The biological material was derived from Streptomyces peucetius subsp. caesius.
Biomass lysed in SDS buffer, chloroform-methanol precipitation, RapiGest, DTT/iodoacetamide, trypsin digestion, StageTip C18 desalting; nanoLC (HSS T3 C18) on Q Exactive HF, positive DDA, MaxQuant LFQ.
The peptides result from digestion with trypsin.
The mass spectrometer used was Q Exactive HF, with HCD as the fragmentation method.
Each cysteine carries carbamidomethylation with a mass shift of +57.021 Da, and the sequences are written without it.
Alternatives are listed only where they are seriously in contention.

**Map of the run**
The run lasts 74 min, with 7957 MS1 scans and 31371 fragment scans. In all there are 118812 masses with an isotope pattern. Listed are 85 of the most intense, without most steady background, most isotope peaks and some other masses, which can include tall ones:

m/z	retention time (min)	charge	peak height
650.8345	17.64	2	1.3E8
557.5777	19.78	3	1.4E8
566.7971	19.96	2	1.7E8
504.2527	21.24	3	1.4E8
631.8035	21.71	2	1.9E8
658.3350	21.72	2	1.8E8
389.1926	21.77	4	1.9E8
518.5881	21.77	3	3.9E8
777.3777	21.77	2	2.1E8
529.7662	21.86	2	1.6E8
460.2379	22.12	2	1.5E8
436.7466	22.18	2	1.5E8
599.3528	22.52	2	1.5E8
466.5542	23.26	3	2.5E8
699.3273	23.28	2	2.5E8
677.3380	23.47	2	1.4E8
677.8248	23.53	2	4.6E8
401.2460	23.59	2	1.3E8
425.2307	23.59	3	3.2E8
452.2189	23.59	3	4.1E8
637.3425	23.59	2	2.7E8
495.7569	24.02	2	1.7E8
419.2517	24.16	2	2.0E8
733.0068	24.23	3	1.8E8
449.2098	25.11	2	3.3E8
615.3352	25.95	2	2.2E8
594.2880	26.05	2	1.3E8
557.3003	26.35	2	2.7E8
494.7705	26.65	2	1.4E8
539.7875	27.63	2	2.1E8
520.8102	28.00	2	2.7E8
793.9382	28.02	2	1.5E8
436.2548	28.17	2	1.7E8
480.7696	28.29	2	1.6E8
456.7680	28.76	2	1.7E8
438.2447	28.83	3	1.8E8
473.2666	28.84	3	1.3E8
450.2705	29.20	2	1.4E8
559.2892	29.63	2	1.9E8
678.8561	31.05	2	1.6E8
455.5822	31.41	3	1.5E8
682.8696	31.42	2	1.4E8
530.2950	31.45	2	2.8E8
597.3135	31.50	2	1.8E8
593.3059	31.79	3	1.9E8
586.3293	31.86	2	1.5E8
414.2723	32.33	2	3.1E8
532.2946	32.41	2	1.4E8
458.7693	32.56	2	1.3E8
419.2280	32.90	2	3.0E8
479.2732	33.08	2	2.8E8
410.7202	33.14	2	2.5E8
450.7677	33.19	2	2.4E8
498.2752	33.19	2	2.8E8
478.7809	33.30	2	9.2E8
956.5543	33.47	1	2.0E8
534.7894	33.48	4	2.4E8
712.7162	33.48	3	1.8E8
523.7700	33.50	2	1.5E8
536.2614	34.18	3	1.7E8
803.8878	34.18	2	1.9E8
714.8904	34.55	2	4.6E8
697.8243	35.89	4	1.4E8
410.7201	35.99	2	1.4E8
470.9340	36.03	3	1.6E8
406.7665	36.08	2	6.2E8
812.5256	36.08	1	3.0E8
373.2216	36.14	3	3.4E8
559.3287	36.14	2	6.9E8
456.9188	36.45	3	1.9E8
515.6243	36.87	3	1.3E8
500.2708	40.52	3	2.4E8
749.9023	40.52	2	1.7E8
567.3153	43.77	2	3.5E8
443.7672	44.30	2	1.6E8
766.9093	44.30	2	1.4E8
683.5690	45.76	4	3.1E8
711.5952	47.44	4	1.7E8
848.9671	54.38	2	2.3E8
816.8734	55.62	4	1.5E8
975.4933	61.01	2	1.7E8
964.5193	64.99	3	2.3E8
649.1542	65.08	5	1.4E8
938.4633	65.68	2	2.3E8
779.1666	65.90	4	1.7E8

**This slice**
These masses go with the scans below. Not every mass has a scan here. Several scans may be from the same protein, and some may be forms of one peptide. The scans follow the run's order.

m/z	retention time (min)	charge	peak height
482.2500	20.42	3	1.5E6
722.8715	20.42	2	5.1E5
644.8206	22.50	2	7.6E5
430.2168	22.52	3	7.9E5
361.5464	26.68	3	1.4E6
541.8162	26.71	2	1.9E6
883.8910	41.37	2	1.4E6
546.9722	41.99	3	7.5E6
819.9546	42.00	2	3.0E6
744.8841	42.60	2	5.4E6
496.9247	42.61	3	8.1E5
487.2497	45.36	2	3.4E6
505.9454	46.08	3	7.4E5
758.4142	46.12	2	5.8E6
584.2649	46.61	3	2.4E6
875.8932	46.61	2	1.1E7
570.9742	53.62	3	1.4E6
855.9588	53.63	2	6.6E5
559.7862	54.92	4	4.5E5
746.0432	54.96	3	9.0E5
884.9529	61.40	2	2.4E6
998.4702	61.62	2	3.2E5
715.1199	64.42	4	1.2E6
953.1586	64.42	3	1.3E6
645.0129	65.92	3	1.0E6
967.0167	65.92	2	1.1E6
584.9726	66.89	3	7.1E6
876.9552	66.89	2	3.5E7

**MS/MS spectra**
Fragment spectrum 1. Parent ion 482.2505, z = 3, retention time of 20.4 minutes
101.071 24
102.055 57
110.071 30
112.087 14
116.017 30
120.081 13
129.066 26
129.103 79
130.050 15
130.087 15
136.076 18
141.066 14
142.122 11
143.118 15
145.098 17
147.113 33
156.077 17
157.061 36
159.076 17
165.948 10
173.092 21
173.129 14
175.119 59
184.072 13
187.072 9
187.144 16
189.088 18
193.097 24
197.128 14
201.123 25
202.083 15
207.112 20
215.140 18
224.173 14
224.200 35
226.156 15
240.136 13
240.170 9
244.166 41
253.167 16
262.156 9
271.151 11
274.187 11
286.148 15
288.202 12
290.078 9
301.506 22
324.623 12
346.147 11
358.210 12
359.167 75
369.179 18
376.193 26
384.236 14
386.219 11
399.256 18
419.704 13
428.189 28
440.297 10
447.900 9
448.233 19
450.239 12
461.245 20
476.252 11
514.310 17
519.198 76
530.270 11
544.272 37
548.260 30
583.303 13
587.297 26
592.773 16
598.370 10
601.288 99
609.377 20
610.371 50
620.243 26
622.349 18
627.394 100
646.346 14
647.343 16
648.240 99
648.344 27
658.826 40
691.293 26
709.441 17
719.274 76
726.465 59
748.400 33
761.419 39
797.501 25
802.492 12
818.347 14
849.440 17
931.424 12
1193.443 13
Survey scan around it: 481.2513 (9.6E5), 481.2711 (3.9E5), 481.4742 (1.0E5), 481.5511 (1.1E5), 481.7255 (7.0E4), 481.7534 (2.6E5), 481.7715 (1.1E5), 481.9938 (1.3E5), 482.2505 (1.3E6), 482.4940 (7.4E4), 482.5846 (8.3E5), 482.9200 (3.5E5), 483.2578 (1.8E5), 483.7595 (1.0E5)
Best candidate: RSDCEAVLRNPK
P(correct): 0.99
Runners-up: none
Source protein: Putative cytochrome P450 (cyp0831, Q70AR7)
Peak labels: 627.39 y5 | 648.24 b5 | 601.29 b10 2+ | 129.10 y1-H2O | 719.27 b6 | 519.20 b4 | 359.17 b3 | 726.47 y6 | 102.06 imm(E) | 610.37 y5-NH3 | 244.17 y2 | 544.27 b9 2+ | 147.11 y1 | 620.24 a5 | 797.50 y7 | 399.26 y7 2+ | 514.31 y4 | 709.44 y6-NH3 | 592.77 b10-NH3 2+ | 226.16 y2-H2O | 130.09 y1-NH3 | 112.09 imm(R-NH3) | 384.24 LRN internal | 818.35 b7 | 931.42 b8 | 358.21 y3 | 324.62 b5 2+ | 476.25 parent-H2O 3+ | 440.30 AVLR internal

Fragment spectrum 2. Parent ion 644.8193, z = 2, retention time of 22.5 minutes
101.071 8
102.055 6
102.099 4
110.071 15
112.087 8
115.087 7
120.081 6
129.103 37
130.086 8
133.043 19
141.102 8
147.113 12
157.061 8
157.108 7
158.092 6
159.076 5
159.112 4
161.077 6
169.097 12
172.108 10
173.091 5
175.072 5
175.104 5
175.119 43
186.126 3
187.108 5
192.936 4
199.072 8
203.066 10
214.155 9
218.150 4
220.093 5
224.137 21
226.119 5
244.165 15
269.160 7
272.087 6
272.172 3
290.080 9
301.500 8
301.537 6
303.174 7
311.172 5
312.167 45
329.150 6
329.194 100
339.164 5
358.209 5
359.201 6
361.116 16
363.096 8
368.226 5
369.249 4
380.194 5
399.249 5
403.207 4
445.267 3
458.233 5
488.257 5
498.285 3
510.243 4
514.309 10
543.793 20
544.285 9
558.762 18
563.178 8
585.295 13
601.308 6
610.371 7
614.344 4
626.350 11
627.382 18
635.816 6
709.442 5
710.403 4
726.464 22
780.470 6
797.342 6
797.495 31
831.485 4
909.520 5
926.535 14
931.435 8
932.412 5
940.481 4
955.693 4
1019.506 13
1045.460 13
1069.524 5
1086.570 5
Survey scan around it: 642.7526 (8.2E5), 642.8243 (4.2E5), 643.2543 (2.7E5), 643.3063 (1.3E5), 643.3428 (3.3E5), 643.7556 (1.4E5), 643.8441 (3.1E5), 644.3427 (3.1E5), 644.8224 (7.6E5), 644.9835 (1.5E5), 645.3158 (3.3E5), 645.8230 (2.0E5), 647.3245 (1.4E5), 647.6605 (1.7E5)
Compared with scan 1, this peptide measures about 156.11 Da lighter. Recurring here: scan 1's y1, y2, y3, y4, y5, y6, y7 and y7 2+. Shifted by that mass: that scan's b3 to 203.07 (b2 here), b4 to 363.10 (b3 here), b6 to 563.18 (b5 here).
Best candidate: SDCEAVLRNPK
P(correct): 0.99
Runners-up: none
Source protein: Putative cytochrome P450 (cyp0831, Q70AR7)
Peak labels: 129.10 y1-H2O | 797.50 y7 | 726.46 y6 | 543.79 y9 2+ | 133.04 imm(C(cam)) | 627.38 y5 | 361.12 CEA internal | 244.17 y2 | 926.54 y8 | 1045.46 b9 | 147.11 y1 | 203.07 b2 | 514.31 y4 | 112.09 imm(R-NH3) | 563.18 b5 | 363.10 b3 | 931.44 b8 | 130.09 y1-NH3 | 610.37 y5-NH3 | 601.31 y10 2+ | 635.82 parent-H2O 2+ | 102.06 imm(E) | 780.47 y7-NH3 | 1086.57 y9 | 358.21 y3 | 909.52 y8-NH3 | 175.07 a2 | 399.25 y7 2+ | 709.44 y6-NH3

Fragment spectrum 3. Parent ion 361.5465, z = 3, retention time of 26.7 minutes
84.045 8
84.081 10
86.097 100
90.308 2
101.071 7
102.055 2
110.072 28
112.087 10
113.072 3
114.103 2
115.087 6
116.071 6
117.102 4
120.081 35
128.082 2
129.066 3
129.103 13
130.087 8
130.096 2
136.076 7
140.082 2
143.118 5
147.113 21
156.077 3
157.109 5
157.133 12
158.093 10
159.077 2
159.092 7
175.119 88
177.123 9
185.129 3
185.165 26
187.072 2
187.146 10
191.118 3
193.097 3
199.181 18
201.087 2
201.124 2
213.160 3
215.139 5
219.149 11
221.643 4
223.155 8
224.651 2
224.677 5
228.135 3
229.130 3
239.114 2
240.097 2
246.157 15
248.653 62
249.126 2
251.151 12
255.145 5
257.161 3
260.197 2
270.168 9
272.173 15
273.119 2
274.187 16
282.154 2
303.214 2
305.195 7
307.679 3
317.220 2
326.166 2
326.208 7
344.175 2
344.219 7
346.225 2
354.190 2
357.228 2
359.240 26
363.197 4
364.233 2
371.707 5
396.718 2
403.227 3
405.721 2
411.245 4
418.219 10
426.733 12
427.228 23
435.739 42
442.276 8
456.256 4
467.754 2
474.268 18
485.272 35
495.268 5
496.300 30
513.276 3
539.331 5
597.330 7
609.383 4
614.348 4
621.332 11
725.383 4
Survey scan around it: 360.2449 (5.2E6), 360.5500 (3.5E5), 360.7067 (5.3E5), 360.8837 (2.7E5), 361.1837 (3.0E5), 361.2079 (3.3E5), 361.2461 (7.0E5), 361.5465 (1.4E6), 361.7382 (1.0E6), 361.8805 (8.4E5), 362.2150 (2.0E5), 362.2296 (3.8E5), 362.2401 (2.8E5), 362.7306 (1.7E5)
Best candidate: LVQQWRPR
P(correct): 0.99
Runners-up: none
Source protein: Putative cytochrome P450 (cyp0831, Q70AR7)
Peak labels: 86.10 imm(L/I) | 175.12 y1 | 435.74 y6 2+ | 485.27 y7 2+ | 185.17 a2 | 427.23 y6-NH3 2+ | 272.17 y2 | 112.09 imm(R-NH3) | 158.09 y1-NH3 | 84.05 imm(Q-NH3) | 597.33 y4-NH3 | 101.07 imm(Q) | 159.09 imm(W) | 371.71 y5 2+ | 255.15 y2-NH3 | 157.11 y1-H2O | 725.38 y5-NH3 | 363.20 y5-NH3 2+ | 411.25 y3-NH3 | 614.35 y4 | 213.16 b2 | 307.68 y4 2+

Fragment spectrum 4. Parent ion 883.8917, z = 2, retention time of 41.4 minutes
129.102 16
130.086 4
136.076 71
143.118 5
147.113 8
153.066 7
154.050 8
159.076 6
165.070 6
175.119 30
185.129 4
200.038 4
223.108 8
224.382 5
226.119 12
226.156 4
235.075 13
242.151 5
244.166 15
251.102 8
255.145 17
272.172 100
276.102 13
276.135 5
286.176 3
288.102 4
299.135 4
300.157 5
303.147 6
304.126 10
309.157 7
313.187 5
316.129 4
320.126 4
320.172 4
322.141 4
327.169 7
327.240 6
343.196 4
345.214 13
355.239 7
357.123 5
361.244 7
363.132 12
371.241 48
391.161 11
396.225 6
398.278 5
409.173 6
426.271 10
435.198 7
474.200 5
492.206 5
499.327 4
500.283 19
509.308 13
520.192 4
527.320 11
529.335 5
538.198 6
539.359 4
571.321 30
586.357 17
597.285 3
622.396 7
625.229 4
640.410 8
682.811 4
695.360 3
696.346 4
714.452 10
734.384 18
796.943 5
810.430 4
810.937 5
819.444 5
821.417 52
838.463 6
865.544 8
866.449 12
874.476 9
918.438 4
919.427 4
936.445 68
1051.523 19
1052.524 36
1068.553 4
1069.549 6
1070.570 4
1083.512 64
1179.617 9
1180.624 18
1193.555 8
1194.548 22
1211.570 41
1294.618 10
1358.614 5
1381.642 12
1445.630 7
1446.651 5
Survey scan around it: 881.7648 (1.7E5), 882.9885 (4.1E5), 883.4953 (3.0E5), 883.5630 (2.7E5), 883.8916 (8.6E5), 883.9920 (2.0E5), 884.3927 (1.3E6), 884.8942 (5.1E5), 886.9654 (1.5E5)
Best candidate: ASYSM(ox)QFDSYAEVPR
P(correct): 0.99
Runners-up: none
Source protein: Elongation factor G (fusA, A0ABY6IAE1)
Peak labels: 272.17 y2 | 136.08 imm(Y) | 936.45 y8 | 1083.51 y9 | 821.42 y7 | 371.24 y3 | 1211.57 y10 | 571.32 y5 | 175.12 y1 | 1194.55 y10-NH3 | 500.28 y4 | 734.38 y6 | 255.15 y2-NH3 | 235.08 SM(ox) internal | 276.10 M(ox)Q internal | 1381.64 y12-CH4SO | 363.13 SM(ox)Q internal | 391.16 b4-H2O | 304.13 b3-H2O | 251.10 SY internal | 1193.56 y10-H2O | 223.11 SY-CO internal | 1445.63 y12 | 159.08 b2 | 409.17 b4 | 538.20 b5-H2O | 1358.61 y11 | 276.14 QF internal | 492.21 b5-CH4SO | 300.16 AEV internal | 322.14 b3 | 918.44 y8-H2O | 597.29 y10-H2O 2+
Likely interfering peptide: YRDLFGIADKPQTIK/2 at m/z 882.99, with 147.11 y1 | 320.17 b2 | 361.24 y3 | 435.20 b3 | 586.36 y5 | 714.45 y6 | 1051.52 b9 | 1179.62 b10

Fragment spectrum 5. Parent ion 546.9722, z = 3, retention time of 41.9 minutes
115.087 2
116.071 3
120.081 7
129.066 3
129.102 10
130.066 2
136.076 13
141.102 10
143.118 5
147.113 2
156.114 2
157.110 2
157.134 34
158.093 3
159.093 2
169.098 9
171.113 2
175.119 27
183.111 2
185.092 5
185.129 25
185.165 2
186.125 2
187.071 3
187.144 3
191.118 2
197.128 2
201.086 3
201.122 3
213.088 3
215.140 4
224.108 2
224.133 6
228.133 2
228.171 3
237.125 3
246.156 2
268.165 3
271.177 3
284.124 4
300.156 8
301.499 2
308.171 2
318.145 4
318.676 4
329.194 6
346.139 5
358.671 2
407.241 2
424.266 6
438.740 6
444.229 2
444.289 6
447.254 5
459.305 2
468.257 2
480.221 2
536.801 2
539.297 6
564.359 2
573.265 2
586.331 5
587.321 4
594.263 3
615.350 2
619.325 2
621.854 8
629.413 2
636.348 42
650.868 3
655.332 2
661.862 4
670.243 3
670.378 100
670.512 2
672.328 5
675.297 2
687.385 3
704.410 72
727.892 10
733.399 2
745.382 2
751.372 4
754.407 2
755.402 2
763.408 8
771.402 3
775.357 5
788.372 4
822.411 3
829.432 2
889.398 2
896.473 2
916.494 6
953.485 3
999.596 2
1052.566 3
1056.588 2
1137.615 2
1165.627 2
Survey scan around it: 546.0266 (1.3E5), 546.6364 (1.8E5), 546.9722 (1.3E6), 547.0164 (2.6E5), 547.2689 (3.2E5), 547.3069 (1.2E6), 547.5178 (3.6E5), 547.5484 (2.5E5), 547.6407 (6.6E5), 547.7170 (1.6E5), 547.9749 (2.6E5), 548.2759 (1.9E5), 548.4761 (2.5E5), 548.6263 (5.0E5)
Best candidate: LADPAVRPDPYGVLR
P(correct): 0.99
Runners-up: none
Source protein: Putative cytochrome P450 (cyp0831, Q70AR7)
Peak labels: 670.38 y12 2+ | 704.41 y6 | 636.35 PAVRPD internal | 157.13 a2 | 175.12 y1 | 185.13 b2 | 136.08 imm(Y) | 727.89 y13 2+ | 141.10 PA-CO internal | 169.10 PA internal | 621.85 y11 2+ | 300.16 b3 | 763.41 y14 2+ | 444.29 y4 | 916.49 y8 | 424.27 PAVR internal | 143.12 AV-CO internal | 447.25 y12 3+ | 185.09 DP-CO internal | 586.33 y10 2+ | 318.15 PYG internal | 284.12 ADP internal | 661.86 y12-NH3 2+ | 271.18 y2-NH3 | 158.09 y1-NH3 | 268.17 PAV internal | 187.07 AD internal | 213.09 DP internal | 687.39 y6-NH3 | 157.11 y1-H2O | 754.41 y14-H2O 2+ | 171.11 AV internal | 468.26 b9 2+ | 536.80 y9 2+

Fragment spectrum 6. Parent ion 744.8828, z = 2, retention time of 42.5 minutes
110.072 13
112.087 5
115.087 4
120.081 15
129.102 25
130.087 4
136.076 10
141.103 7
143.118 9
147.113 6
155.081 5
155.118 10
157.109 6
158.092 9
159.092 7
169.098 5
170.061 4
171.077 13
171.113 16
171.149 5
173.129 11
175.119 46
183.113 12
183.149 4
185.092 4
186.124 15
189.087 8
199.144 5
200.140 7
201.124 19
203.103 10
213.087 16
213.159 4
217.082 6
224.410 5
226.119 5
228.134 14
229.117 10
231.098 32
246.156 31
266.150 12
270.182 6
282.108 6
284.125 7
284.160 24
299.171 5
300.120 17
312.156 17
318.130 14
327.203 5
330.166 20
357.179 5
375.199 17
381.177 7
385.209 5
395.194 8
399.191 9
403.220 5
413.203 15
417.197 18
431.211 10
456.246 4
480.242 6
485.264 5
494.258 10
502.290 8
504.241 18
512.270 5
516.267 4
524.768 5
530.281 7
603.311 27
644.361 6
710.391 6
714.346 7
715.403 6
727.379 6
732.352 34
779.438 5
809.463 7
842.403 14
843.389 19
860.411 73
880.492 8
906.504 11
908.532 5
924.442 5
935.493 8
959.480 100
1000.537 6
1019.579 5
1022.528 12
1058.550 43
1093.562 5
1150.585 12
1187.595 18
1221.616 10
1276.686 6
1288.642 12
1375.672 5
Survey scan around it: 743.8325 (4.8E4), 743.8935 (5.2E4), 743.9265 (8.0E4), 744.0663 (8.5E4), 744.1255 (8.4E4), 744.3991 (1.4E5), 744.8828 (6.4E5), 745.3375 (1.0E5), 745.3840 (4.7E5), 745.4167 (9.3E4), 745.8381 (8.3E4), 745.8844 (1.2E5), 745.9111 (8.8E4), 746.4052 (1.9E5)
Best candidate: LSTEVVQEVEEAR
P(correct): 0.99
Runners-up: none
Source protein: Putative cytochrome P450 (cyp0831, Q70AR7)
Peak labels: 959.48 y8 | 860.41 y7 | 175.12 y1 | 1058.55 y9 | 732.35 y6 | 231.10 TE internal | 246.16 y2 | 603.31 y5 | 284.16 b3-H2O | 330.17 TEV internal | 201.12 b2 | 843.39 y7-NH3 | 1187.60 y10 | 504.24 y4 | 417.20 STEV internal | 300.12 STE-H2O internal | 375.20 y3 | 312.16 TEV-H2O internal | 213.09 TE-H2O internal | 413.20 b4-H2O | 318.13 STE internal | 842.40 y7-H2O | 228.13 VQ internal | 171.08 ST-H2O internal | 183.11 b2-H2O | 1288.64 y11 | 173.13 a2 | 229.12 EV internal | 203.10 TE-CO internal | 431.21 b4 | 158.09 y1-NH3 | 189.09 ST internal | 502.29 a5 | 530.28 b5 | 714.35 y6-H2O | 200.14 VQ-CO internal | 157.11 y1-H2O | 480.24 y8 2+ | 512.27 b5-H2O | 357.18 VQE internal | 327.20 VVQ internal | 1375.67 y12 | 171.15 VV-CO internal | 112.09 imm(R-NH3) | 403.22 a4 | 199.14 VV internal | 456.25 EVVQ internal

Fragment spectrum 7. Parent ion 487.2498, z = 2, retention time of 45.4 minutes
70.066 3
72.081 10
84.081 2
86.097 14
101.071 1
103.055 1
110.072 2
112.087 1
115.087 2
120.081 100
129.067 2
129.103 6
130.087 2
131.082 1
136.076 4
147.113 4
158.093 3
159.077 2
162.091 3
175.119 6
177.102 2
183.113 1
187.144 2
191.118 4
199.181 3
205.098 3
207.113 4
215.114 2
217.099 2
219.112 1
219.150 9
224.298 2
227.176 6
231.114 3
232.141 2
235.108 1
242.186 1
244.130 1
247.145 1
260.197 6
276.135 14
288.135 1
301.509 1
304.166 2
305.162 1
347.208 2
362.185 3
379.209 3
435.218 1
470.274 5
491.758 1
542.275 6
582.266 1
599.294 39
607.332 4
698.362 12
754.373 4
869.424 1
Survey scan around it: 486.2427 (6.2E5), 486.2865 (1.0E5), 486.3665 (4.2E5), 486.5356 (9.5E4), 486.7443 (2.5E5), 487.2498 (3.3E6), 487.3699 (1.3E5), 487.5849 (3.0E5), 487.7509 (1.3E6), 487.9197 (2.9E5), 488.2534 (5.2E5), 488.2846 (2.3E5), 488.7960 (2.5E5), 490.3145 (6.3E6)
Best candidate: AGFVGYFGR
P(correct): 0.99
Runners-up: none
Source protein: Putative cytochrome P450 (cyp0831, Q70AR7)
Peak labels: 120.08 imm(F) | 599.29 y5 | 276.14 b3 | 698.36 y6 | 72.08 imm(V) | 219.15 FV-CO internal | 175.12 y1 | 542.28 y4 | 136.08 imm(Y) | 379.21 y3 | 362.19 y3-NH3 | 158.09 y1-NH3 | 205.10 GF internal | 177.10 GF-CO internal | 129.07 b2 | 304.17 GFV internal | 232.14 y2 | 215.11 y2-NH3 | 101.07 a2 | 112.09 imm(R-NH3) | 247.15 FV internal | 582.27 y5-NH3

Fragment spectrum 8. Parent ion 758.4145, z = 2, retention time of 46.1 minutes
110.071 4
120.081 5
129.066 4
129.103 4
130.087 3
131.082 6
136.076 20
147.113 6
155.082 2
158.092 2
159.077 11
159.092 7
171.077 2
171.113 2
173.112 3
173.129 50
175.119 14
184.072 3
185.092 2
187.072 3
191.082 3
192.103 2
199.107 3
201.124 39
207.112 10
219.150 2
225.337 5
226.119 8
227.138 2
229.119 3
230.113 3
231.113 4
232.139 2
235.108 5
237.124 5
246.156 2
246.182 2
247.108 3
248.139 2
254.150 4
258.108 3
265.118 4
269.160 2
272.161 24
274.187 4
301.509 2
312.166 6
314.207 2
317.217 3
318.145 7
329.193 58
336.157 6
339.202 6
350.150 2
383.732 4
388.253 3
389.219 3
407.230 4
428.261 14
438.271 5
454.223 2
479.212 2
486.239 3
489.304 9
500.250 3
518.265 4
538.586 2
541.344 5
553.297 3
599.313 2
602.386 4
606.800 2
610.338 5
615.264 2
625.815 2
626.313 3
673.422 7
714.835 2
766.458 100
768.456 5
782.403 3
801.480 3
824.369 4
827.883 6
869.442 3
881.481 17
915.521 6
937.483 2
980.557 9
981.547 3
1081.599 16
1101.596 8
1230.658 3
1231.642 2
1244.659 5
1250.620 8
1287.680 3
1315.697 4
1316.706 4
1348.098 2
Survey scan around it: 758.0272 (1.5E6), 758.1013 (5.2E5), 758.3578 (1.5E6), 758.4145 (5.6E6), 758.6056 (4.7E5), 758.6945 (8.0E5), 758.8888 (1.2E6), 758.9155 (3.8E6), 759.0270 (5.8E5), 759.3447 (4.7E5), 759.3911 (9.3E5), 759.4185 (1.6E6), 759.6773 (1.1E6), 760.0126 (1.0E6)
Best candidate: SIAYTVDPQLVPGR
P(correct): 0.99
Runners-up: none
Source protein: Putative cytochrome P450 (cyp0831, Q70AR7)
Peak labels: 766.46 y7 | 329.19 y3 | 173.13 a2 | 201.12 b2 | 272.16 b3 | 136.08 imm(Y) | 881.48 y8 | 1081.60 y10 | 428.26 y4 | 175.12 y1 | 207.11 AY-CO internal | 980.56 y9 | 226.12 PQ internal | 318.15 AYT-H2O internal | 312.17 y3-NH3 | 336.16 AYT internal | 339.20 PQL internal | 1244.66 y11 | 438.27 PQLV internal | 235.11 AY internal | 541.34 y5 | 237.12 YT-CO internal | 1316.71 y12 isotope | 254.15 b3-H2O | 518.27 b5-H2O | 265.12 YT internal | 383.73 y7 2+ | 1315.70 y12 | 247.11 YT-H2O internal | 155.08 PG internal | 158.09 y1-NH3 | 232.14 y2 | 479.21 YTVD internal

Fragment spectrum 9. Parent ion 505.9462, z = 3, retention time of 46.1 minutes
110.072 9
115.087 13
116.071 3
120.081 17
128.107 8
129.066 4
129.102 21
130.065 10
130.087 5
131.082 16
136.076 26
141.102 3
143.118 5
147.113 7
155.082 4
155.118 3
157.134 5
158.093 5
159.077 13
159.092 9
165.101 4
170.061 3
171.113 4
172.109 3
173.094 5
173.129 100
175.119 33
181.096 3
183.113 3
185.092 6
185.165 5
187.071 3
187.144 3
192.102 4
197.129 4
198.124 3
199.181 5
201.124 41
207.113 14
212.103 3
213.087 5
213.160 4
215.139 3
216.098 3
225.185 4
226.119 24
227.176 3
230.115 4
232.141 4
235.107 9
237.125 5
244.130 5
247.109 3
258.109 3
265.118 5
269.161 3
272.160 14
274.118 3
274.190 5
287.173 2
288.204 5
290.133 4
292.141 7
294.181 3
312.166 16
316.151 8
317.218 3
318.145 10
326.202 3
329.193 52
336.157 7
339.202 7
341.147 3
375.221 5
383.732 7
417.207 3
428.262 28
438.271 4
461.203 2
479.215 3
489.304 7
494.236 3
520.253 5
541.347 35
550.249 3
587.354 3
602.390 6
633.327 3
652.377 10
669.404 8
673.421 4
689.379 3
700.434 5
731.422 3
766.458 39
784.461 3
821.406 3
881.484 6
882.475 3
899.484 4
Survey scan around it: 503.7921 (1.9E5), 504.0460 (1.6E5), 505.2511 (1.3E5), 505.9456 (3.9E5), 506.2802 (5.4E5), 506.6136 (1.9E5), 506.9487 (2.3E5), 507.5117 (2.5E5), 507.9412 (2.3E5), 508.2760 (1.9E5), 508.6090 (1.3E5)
The same neutral mass as scan 8, in a different charge state and at about the same time. Recurring here: scan 8's y1, y2, y3, y4, y5, y7, y7 2+ and y8.
Best candidate: SIAYTVDPQLVPGR
P(correct): 0.99
Runners-up: none
Source protein: Putative cytochrome P450 (cyp0831, Q70AR7)
Peak labels: 173.13 a2 | 329.19 y3 | 201.12 b2 | 766.46 y7 | 541.35 y5 | 175.12 y1 | 428.26 y4 | 136.08 imm(Y) | 226.12 PQ internal | 312.17 y3-NH3 | 272.16 b3 | 207.11 AY-CO internal | 318.15 AYT-H2O internal | 652.38 y6-NH3 | 235.11 AY internal | 669.40 y6 | 316.15 TVD internal | 383.73 y7 2+ | 339.20 PQL internal | 336.16 AYT internal | 185.09 DP-CO internal | 881.48 y8 | 158.09 y1-NH3 | 185.17 LV-CO internal | 213.09 DP internal | 375.22 y7-NH3 2+ | 265.12 YT internal | 237.13 YT-CO internal | 232.14 y2 | 213.16 LV internal | 155.08 PG internal | 438.27 PQLV internal | 197.13 VP internal | 165.10 y3 2+ | 183.11 b2-H2O | 247.11 YT-H2O internal | 341.15 DPQ internal | 479.22 YTVD internal | 198.12 PQ-CO internal

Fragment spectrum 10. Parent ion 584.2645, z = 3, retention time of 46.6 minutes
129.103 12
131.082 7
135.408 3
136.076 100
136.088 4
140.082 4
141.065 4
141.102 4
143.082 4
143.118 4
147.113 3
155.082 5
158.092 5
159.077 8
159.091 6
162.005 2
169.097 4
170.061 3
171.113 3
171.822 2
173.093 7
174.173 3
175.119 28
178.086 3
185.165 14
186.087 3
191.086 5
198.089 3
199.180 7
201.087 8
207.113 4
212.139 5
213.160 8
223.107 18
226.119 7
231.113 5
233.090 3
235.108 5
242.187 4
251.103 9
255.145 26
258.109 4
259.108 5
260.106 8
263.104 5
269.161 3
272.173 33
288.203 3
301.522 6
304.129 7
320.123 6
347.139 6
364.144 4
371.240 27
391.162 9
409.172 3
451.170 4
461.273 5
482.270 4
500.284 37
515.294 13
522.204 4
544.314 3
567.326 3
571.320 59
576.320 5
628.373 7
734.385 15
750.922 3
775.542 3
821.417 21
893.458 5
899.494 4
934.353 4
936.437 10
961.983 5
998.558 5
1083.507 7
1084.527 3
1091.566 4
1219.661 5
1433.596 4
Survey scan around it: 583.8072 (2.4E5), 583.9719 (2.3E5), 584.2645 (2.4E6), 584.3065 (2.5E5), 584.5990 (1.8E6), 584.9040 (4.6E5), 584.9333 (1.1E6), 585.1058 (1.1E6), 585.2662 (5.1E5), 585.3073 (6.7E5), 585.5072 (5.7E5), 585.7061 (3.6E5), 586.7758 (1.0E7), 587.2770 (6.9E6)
Relative to scan 4, the neutral mass is about 16.00 Da lighter. The peaks in common include scan 4's y2, y3, y4, y5, y6, y7, y8 and y9.
Best candidate: ASYSMQFDSYAEVPR
P(correct): 0.99
Runners-up: none
Source protein: Elongation factor G (fusA, A0ABY6IAE1)
Peak labels: 136.08 imm(Y) | 571.32 y5 | 500.28 y4 | 272.17 y2 | 175.12 y1 | 371.24 y3 | 255.15 y2-NH3 | 821.42 y7 | 223.11 SY-CO internal | 734.39 y6 | 936.44 y8 | 391.16 b4-H2O | 251.10 SY internal | 201.09 AE internal | 159.08 b2 | 260.11 MQ internal | 304.13 b3-H2O | 131.08 a2 | 1083.51 y9 | 173.09 AE-CO internal | 347.14 SMQ internal | 158.09 y1-NH3 | 263.10 FD internal | 235.11 YA internal | 482.27 y4-H2O | 207.11 YA-CO internal | 141.07 b2-H2O | 522.20 b5-H2O | 409.17 b4

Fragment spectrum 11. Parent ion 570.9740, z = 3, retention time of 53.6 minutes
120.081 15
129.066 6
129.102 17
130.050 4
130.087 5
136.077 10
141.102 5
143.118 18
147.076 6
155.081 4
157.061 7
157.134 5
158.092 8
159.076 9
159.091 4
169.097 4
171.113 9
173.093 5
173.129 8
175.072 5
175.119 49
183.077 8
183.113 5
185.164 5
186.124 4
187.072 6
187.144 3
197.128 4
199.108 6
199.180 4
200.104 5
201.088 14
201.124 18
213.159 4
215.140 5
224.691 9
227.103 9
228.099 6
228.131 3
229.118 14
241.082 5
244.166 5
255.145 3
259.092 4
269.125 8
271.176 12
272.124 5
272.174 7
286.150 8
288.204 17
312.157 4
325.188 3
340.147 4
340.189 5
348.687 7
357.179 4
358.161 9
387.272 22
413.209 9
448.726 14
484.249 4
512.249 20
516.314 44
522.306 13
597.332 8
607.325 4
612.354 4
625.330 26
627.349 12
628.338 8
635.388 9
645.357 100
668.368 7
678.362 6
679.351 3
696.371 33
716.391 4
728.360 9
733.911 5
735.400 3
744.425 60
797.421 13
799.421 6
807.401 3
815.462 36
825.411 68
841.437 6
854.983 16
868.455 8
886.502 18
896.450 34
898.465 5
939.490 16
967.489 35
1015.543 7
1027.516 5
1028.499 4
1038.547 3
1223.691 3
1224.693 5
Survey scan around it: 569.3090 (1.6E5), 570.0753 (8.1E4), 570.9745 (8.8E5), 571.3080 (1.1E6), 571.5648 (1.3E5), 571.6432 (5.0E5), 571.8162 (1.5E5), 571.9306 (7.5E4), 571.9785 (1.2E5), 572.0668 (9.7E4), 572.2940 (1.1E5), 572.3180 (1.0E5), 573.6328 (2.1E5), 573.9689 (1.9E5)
Best candidate: ERPELAEAAVEEVLR
P(correct): 0.99
Runners-up: none
Source protein: Putative cytochrome P450 (cyp0831, Q70AR7)
Peak labels: 645.36 y5 | 825.41 b7 | 744.43 y6 | 175.12 y1 | 516.31 y4 | 815.46 y7 | 967.49 b9 | 896.45 b8 | 696.37 b6 | 625.33 b5 | 387.27 y3 | 512.25 b4 | 886.50 y8 | 201.12 VE-CO internal | 143.12 AV-CO internal | 288.20 y2 | 939.49 a9 | 201.09 AE internal | 229.12 VE internal | 448.73 b8 2+ | 797.42 a7 | 271.18 y2-NH3 | 627.35 y5-H2O | 413.21 b7 2+ | 227.10 PE internal | 171.11 AV internal | 358.16 VEE internal | 286.15 b2 | 868.46 a8 | 269.13 b2-NH3 | 183.08 AE-H2O internal | 628.34 y5-NH3 | 158.09 y1-NH3 | 597.33 a5 | 348.69 b6 2+ | 1015.54 y9 | 199.11 PE-CO internal | 678.36 b6-H2O | 272.12 AEA internal | 185.16 VL-CO internal | 340.19 PEL internal | 173.09 AE-CO internal | 241.08 EE-H2O internal | 213.16 VL internal | 259.09 EE internal | 484.25 b9 2+ | 607.33 b5-H2O | 807.40 b7-H2O

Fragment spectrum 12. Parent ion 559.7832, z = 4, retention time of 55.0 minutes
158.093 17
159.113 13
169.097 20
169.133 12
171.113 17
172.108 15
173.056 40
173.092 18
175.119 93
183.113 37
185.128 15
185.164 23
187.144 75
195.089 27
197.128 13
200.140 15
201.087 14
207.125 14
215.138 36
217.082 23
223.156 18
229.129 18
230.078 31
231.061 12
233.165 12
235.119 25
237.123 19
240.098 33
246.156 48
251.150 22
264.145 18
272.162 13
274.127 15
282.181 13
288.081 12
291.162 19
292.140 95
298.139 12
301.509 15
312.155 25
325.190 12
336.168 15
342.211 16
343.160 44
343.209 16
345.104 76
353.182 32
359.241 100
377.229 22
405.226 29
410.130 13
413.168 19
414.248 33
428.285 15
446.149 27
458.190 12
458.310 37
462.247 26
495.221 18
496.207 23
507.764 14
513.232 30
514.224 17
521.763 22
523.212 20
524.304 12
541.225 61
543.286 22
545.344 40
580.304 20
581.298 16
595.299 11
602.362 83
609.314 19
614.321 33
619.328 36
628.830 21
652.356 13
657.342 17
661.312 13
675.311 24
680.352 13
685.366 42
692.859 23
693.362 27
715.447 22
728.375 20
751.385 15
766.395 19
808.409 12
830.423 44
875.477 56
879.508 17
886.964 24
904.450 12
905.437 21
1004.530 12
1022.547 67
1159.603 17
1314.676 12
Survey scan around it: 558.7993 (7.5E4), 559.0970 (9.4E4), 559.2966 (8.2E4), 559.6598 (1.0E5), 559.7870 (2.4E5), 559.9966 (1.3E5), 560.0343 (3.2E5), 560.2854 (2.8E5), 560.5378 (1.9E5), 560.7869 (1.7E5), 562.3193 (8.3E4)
Best candidate: GDPGHLGFAAGPHFCLGSVLAR
P(correct): 0.99
Runners-up: none
Source protein: Putative cytochrome P450 (cyp0831, Q70AR7)
Peak labels: 359.24 y3 | 292.14 PGH internal | 175.12 y1 | 602.36 y6 | 1022.55 y9 | 875.48 y8 | 246.16 y2 | 830.42 y16 2+ | 173.06 b2 | 545.34 y5 | 458.31 y4 | 405.23 PGHL internal | 693.36 y13 2+ isotope | 462.25 y13 3+ | 886.96 y17 2+ | 692.86 y13 2+ | 715.45 y7 | 628.83 y11 2+ | 905.44 b10-H2O | 580.30 y10 2+ | 728.38 y14 2+ | 609.31 PGHLGF internal | 229.13 y2-NH3 | 1159.60 y10 | 657.34 y12 2+ | 158.09 y1-NH3 | 342.21 y3-NH3 | 1004.53 y9-H2O

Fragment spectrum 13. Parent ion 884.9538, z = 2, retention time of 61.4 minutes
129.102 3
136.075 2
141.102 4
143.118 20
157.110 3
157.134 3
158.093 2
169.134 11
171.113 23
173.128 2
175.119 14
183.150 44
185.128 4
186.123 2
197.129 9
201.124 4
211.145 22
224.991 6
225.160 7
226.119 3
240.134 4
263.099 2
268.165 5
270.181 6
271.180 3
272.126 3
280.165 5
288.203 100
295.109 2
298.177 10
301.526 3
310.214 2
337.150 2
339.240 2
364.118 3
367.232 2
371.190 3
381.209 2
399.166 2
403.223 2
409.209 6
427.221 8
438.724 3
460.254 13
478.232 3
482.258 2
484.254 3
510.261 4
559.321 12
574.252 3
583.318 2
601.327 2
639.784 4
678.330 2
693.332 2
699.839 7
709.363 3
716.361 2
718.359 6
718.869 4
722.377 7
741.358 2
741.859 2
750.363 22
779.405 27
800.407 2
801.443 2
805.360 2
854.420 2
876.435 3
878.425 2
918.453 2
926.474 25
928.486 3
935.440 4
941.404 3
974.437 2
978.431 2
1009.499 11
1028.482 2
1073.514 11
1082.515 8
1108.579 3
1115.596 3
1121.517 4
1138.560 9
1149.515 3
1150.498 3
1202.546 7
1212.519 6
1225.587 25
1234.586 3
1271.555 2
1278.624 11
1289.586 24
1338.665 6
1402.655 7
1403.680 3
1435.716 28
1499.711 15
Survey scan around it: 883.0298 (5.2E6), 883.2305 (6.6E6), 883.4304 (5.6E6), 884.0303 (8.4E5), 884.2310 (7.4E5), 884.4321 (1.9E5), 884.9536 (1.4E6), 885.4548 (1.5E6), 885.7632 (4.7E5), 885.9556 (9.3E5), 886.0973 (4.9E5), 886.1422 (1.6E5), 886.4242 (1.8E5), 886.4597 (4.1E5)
Best candidate: GLVPLSEM(ox)FGYVGDLR
P(correct): 0.99
Runners-up: none
Source protein: Elongation factor G (fusA, A0ABY6IAE1)
Peak labels: 288.20 y2 | 183.15 PL-CO internal | 1435.72 y13-CH4SO | 779.41 y7 | 926.47 y8 | 1225.59 y11-CH4SO | 1289.59 y11 | 171.11 b2 | 750.36 y13 2+ | 211.15 PL internal | 143.12 a2 | 1499.71 y13 | 175.12 y1 | 460.25 y4 | 559.32 y5 | 1073.51 y9 | 169.13 VP-CO internal | 298.18 PLS internal | 197.13 VP internal | 1138.56 y10-CH4SO | 427.22 PLSE internal | 722.38 y6 | 1402.66 y12 | 1202.55 y10 | 1338.67 y12-CH4SO | 270.18 b3 | 280.17 PLS-H2O internal | 201.12 LS internal | 876.44 parent-NH3 2+ | 574.25 PLSEM(ox) internal | 271.18 y2-NH3 | 272.13 VGD internal | 157.11 y1-H2O | 364.12 SEM(ox) internal | 310.21 LVP internal | 295.11 M(ox)F internal | 339.24 a4 | 367.23 b4 | 173.13 LS-CO internal | 693.33 y12-NH3 2+ | 158.09 y1-NH3 | 136.08 imm(Y) | 741.86 y13-NH3 2+ | 741.36 y13-H2O 2+

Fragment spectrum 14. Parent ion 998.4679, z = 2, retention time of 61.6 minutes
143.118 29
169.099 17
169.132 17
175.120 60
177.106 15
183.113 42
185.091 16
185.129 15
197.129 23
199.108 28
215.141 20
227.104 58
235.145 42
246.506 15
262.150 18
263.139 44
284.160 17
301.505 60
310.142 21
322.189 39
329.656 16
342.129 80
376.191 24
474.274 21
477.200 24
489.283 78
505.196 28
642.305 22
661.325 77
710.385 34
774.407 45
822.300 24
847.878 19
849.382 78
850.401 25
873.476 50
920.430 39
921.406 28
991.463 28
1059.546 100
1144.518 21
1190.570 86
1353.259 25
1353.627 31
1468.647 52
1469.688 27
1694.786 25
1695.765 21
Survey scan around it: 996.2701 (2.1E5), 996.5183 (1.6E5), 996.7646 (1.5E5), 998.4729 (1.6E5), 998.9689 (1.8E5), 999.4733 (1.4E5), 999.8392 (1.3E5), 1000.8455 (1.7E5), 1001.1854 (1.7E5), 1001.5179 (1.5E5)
Best candidate: VTTPEDYMGEVIGDINSR
P(correct): 0.90
Runners-up: none
Source protein: Elongation factor G (fusA, A0ABY6IAE1)
Peak labels: 1059.55 y10 | 1190.57 y11 | 342.13 PED internal | 489.28 y4 | 661.33 y6 | 175.12 y1 | 227.10 PE internal | 1468.65 y13 | 873.48 y8 | 774.41 y7 | 183.11 b2-H2O | 1353.63 y12 | 199.11 TP internal | 1694.79 y15 | 376.19 y3 | 847.88 y15 2+ | 262.15 y2 | 284.16 b3-H2O

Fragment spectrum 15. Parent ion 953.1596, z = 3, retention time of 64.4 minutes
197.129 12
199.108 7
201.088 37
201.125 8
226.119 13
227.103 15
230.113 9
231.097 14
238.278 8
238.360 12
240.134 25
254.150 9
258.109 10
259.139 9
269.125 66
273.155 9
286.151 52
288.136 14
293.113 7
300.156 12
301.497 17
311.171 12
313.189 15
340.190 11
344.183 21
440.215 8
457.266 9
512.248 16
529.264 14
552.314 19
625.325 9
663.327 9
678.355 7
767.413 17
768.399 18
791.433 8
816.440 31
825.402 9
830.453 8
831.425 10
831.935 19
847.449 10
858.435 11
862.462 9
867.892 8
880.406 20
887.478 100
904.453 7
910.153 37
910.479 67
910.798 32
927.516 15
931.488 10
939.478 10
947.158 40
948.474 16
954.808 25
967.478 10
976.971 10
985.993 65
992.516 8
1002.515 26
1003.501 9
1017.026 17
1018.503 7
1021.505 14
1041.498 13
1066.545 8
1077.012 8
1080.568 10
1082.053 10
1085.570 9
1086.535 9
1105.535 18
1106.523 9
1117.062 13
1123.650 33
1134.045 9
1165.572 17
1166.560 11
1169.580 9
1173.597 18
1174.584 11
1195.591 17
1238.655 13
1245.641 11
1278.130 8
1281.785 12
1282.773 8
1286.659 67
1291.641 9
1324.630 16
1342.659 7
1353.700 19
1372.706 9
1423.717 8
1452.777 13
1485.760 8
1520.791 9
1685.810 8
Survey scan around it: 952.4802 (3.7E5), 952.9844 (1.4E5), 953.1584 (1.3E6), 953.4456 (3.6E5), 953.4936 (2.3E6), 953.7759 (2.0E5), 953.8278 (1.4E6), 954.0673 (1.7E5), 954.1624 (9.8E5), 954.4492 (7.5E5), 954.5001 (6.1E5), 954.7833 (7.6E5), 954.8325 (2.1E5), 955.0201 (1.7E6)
Relative to scan 11, the neutral mass is about 1146.56 Da heavier. Shared peaks include scan 11's b2, b4, b5, b7 and b9.
Best candidate: ERPELAEAAVEEVLRYDAPAQMITR
P(correct): 0.99
Runners-up: none
Source protein: Putative cytochrome P450 (cyp0831, Q70AR7)
Peak labels: 887.48 y8 | 1286.66 y23 2+ | 269.13 b2-NH3 | 985.99 b17 2+ | 286.15 b2 | 947.16 parent-H2O 3+ | 201.09 AE internal | 816.44 y7 | 1002.52 y9 | 240.13 APA internal | 831.94 y14 2+ | 1173.60 y21 2+ | 1017.03 y18 2+ | 1195.59 b11 | 1165.57 y10 | 767.41 y13 2+ | 512.25 b4 | 1324.63 b12 | 227.10 PE internal | 1021.51 b18 2+ | 1117.06 y20 2+ | 300.16 AVE internal | 967.48 b9 | 976.97 b17-H2O 2+ | 1169.58 b21 2+ | 1291.64 b23 2+ | 259.14 y2-NH3 | 625.33 b5 | 825.40 b7 | 1278.13 y23-NH3 2+ | 1066.55 b10 | 440.22 b8-NH3 2+ | 1423.72 b13 | 678.36 b6-H2O | 199.11 PE-CO internal

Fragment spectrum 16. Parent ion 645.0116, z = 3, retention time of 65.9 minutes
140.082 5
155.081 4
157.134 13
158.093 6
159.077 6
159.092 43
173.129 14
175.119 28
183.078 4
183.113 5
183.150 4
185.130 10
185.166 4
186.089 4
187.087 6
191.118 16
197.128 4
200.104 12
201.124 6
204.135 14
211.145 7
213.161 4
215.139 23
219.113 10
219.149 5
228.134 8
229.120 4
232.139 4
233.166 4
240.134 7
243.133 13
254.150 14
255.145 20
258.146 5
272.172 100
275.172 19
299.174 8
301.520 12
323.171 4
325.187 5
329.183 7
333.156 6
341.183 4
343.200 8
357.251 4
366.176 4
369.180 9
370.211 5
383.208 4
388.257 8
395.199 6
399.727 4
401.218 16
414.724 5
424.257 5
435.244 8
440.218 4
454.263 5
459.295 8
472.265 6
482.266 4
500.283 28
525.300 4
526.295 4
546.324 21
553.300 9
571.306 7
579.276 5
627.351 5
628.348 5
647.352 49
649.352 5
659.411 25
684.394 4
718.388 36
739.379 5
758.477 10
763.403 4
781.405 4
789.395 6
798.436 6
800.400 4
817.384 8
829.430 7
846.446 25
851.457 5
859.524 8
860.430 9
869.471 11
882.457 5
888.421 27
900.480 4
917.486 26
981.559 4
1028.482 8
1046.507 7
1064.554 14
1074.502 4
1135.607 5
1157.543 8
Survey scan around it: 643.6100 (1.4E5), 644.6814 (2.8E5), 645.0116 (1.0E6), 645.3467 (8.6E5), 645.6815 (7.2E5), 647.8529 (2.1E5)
Best candidate: LEGSIALNAFAQAFVEPR
P(correct): 0.99
Runners-up: none
Source protein: Putative cytochrome P450 (cyp0831, Q70AR7)
Peak labels: 272.17 y2 | 647.35 y5 | 718.39 y6 | 500.28 y4 | 175.12 y1 | 917.49 y8 | 846.45 y7 | 215.14 a2 | 255.15 y2-NH3 | 401.22 y3 | 191.12 AF-CO internal | 173.13 SI-CO internal | 1064.55 y9 | 243.13 b2 | 157.13 IA-CO internal | 200.10 AQ internal | 869.47 b9 | 185.13 IA internal | 219.11 AF internal | 553.30 b6-H2O | 369.18 b4-H2O | 299.17 ALN internal | 228.13 LN internal | 329.18 GSIA internal | 240.13 GSI-H2O internal | 571.31 b6 | 158.09 y1-NH3 | 201.12 SI internal | 798.44 b8 | 333.16 NAF internal | 851.46 b9-H2O | 183.11 SI-H2O internal | 370.21 ALNA internal | 258.15 GSI internal | 414.72 y7-H2O 2+ | 186.09 NA internal | 383.21 y3-H2O | 229.12 VE internal | 684.39 b7 | 482.27 b5-H2O | 781.41 b8-NH3

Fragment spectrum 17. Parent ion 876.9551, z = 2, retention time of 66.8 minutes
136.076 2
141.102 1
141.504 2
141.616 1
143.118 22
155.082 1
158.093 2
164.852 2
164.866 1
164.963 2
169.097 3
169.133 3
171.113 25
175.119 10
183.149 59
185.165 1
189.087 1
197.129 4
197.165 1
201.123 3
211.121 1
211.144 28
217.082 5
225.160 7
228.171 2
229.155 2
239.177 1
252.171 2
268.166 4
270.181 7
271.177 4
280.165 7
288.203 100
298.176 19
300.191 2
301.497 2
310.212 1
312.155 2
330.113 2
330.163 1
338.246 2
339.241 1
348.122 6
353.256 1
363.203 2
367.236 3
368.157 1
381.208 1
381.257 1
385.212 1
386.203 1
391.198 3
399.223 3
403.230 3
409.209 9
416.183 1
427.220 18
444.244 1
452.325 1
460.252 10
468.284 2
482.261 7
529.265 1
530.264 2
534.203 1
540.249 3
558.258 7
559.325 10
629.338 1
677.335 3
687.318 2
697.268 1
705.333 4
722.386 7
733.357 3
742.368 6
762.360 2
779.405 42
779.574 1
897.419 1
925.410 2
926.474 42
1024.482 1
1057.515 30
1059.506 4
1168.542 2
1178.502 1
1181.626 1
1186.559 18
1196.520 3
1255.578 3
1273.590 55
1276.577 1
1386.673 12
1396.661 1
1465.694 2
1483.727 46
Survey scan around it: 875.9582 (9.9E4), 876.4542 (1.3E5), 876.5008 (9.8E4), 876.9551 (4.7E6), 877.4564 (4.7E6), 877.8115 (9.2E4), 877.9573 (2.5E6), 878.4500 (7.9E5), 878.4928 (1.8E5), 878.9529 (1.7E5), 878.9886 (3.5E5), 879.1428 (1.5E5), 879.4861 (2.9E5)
Compared with scan 13, this peptide measures about 16.00 Da lighter. The peaks in common include that scan's b4, y1, y2, y4, y5, y6, y7 and y8. Moved by the same mass: scan 13's y9 to 1057.52, y10 to 1186.56, y11 to 1273.59, y12 to 1386.67, y13 to 1483.73.
Best candidate: GLVPLSEMFGYVGDLR
P(correct): 0.99
Runners-up: none
Source protein: Elongation factor G (fusA, A0ABY6IAE1)
Peak labels: 288.20 y2 | 183.15 PL-CO internal | 1273.59 y11 | 1483.73 y13 | 926.47 y8 | 779.41 y7 | 1057.52 y9 | 211.14 PL internal | 171.11 b2 | 143.12 a2 | 298.18 PLS internal | 1186.56 y10 | 427.22 PLSE internal | 1386.67 y12 | 175.12 y1 | 460.25 y4 | 559.33 y5 | 722.39 y6 | 270.18 b3 | 558.26 PLSEM internal | 280.17 PLS-H2O internal | 742.37 y13 2+ | 348.12 SEM internal | 217.08 SE internal | 705.33 PLSEMF internal | 271.18 y2-NH3 | 197.13 VP internal | 1255.58 y11-H2O | 367.24 b4 | 733.36 y13-H2O 2+ | 201.12 LS internal | 169.13 VP-CO internal | 403.23 y3 | 1168.54 y10-H2O | 136.08 imm(Y) | 330.11 SEM-H2O internal | 1465.69 b14 | 158.09 y1-NH3 | 252.17 b3-H2O | 339.24 a4 | 310.21 LVP internal | 529.27 y9 2+ | 386.20 y3-NH3 | 189.09 SE-CO internal

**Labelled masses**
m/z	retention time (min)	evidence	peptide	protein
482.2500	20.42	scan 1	RSDCEAVLRNPK	Putative cytochrome P450 (Q70AR7)
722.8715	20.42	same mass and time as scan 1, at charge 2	RSDCEAVLRNPK	Putative cytochrome P450 (Q70AR7)
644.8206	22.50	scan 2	SDCEAVLRNPK	Putative cytochrome P450 (Q70AR7)
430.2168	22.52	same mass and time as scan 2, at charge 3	SDCEAVLRNPK	Putative cytochrome P450 (Q70AR7)
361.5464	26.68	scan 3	LVQQWRPR	Putative cytochrome P450 (Q70AR7)
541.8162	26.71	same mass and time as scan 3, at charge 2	LVQQWRPR	Putative cytochrome P450 (Q70AR7)
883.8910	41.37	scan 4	ASYSM(ox)QFDSYAEVPR	fusA
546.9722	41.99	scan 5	LADPAVRPDPYGVLR	Putative cytochrome P450 (Q70AR7)
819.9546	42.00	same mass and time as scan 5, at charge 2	LADPAVRPDPYGVLR	Putative cytochrome P450 (Q70AR7)
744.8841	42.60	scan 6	LSTEVVQEVEEAR	Putative cytochrome P450 (Q70AR7)
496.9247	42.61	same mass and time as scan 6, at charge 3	LSTEVVQEVEEAR	Putative cytochrome P450 (Q70AR7)
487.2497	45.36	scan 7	AGFVGYFGR	Putative cytochrome P450 (Q70AR7)
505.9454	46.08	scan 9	SIAYTVDPQLVPGR	Putative cytochrome P450 (Q70AR7)
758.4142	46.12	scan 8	SIAYTVDPQLVPGR	Putative cytochrome P450 (Q70AR7)
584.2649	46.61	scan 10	ASYSMQFDSYAEVPR	fusA
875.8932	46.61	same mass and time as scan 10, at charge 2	ASYSMQFDSYAEVPR	fusA
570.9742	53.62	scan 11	ERPELAEAAVEEVLR	Putative cytochrome P450 (Q70AR7)
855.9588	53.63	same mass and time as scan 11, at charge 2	ERPELAEAAVEEVLR	Putative cytochrome P450 (Q70AR7)
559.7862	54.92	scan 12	GDPGHLGFAAGPHFCLGSVLAR	Putative cytochrome P450 (Q70AR7)
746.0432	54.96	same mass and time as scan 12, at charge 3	GDPGHLGFAAGPHFCLGSVLAR	Putative cytochrome P450 (Q70AR7)
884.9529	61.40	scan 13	GLVPLSEM(ox)FGYVGDLR	fusA
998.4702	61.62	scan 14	VTTPEDYMGEVIGDINSR	fusA
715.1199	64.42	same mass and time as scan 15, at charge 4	ERPELAEAAVEEVLRYDAPAQMITR	Putative cytochrome P450 (Q70AR7)
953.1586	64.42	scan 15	ERPELAEAAVEEVLRYDAPAQMITR	Putative cytochrome P450 (Q70AR7)
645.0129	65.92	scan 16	LEGSIALNAFAQAFVEPR	Putative cytochrome P450 (Q70AR7)
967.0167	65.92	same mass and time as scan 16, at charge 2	LEGSIALNAFAQAFVEPR	Putative cytochrome P450 (Q70AR7)
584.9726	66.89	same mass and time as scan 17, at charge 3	GLVPLSEMFGYVGDLR	fusA
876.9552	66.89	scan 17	GLVPLSEMFGYVGDLR	fusA

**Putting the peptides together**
- Scans 1, 2, 3, 5, 6, 7, 8, 9, 11, 12, 15 and 16: 11 peptides of Putative cytochrome P450 (cyp0831, Q70AR7). These scans cover residues 12-26, 47-58, 100-107, 161-196, 266-290 and 334-373 of its 419 residues.
- Scans 4, 10, 13, 14 and 17: 3 peptides of Elongation factor G (fusA, A0ABY6IAE1). These scans cover residues 624-641, 659-674 and 681-695 of its 708 residues.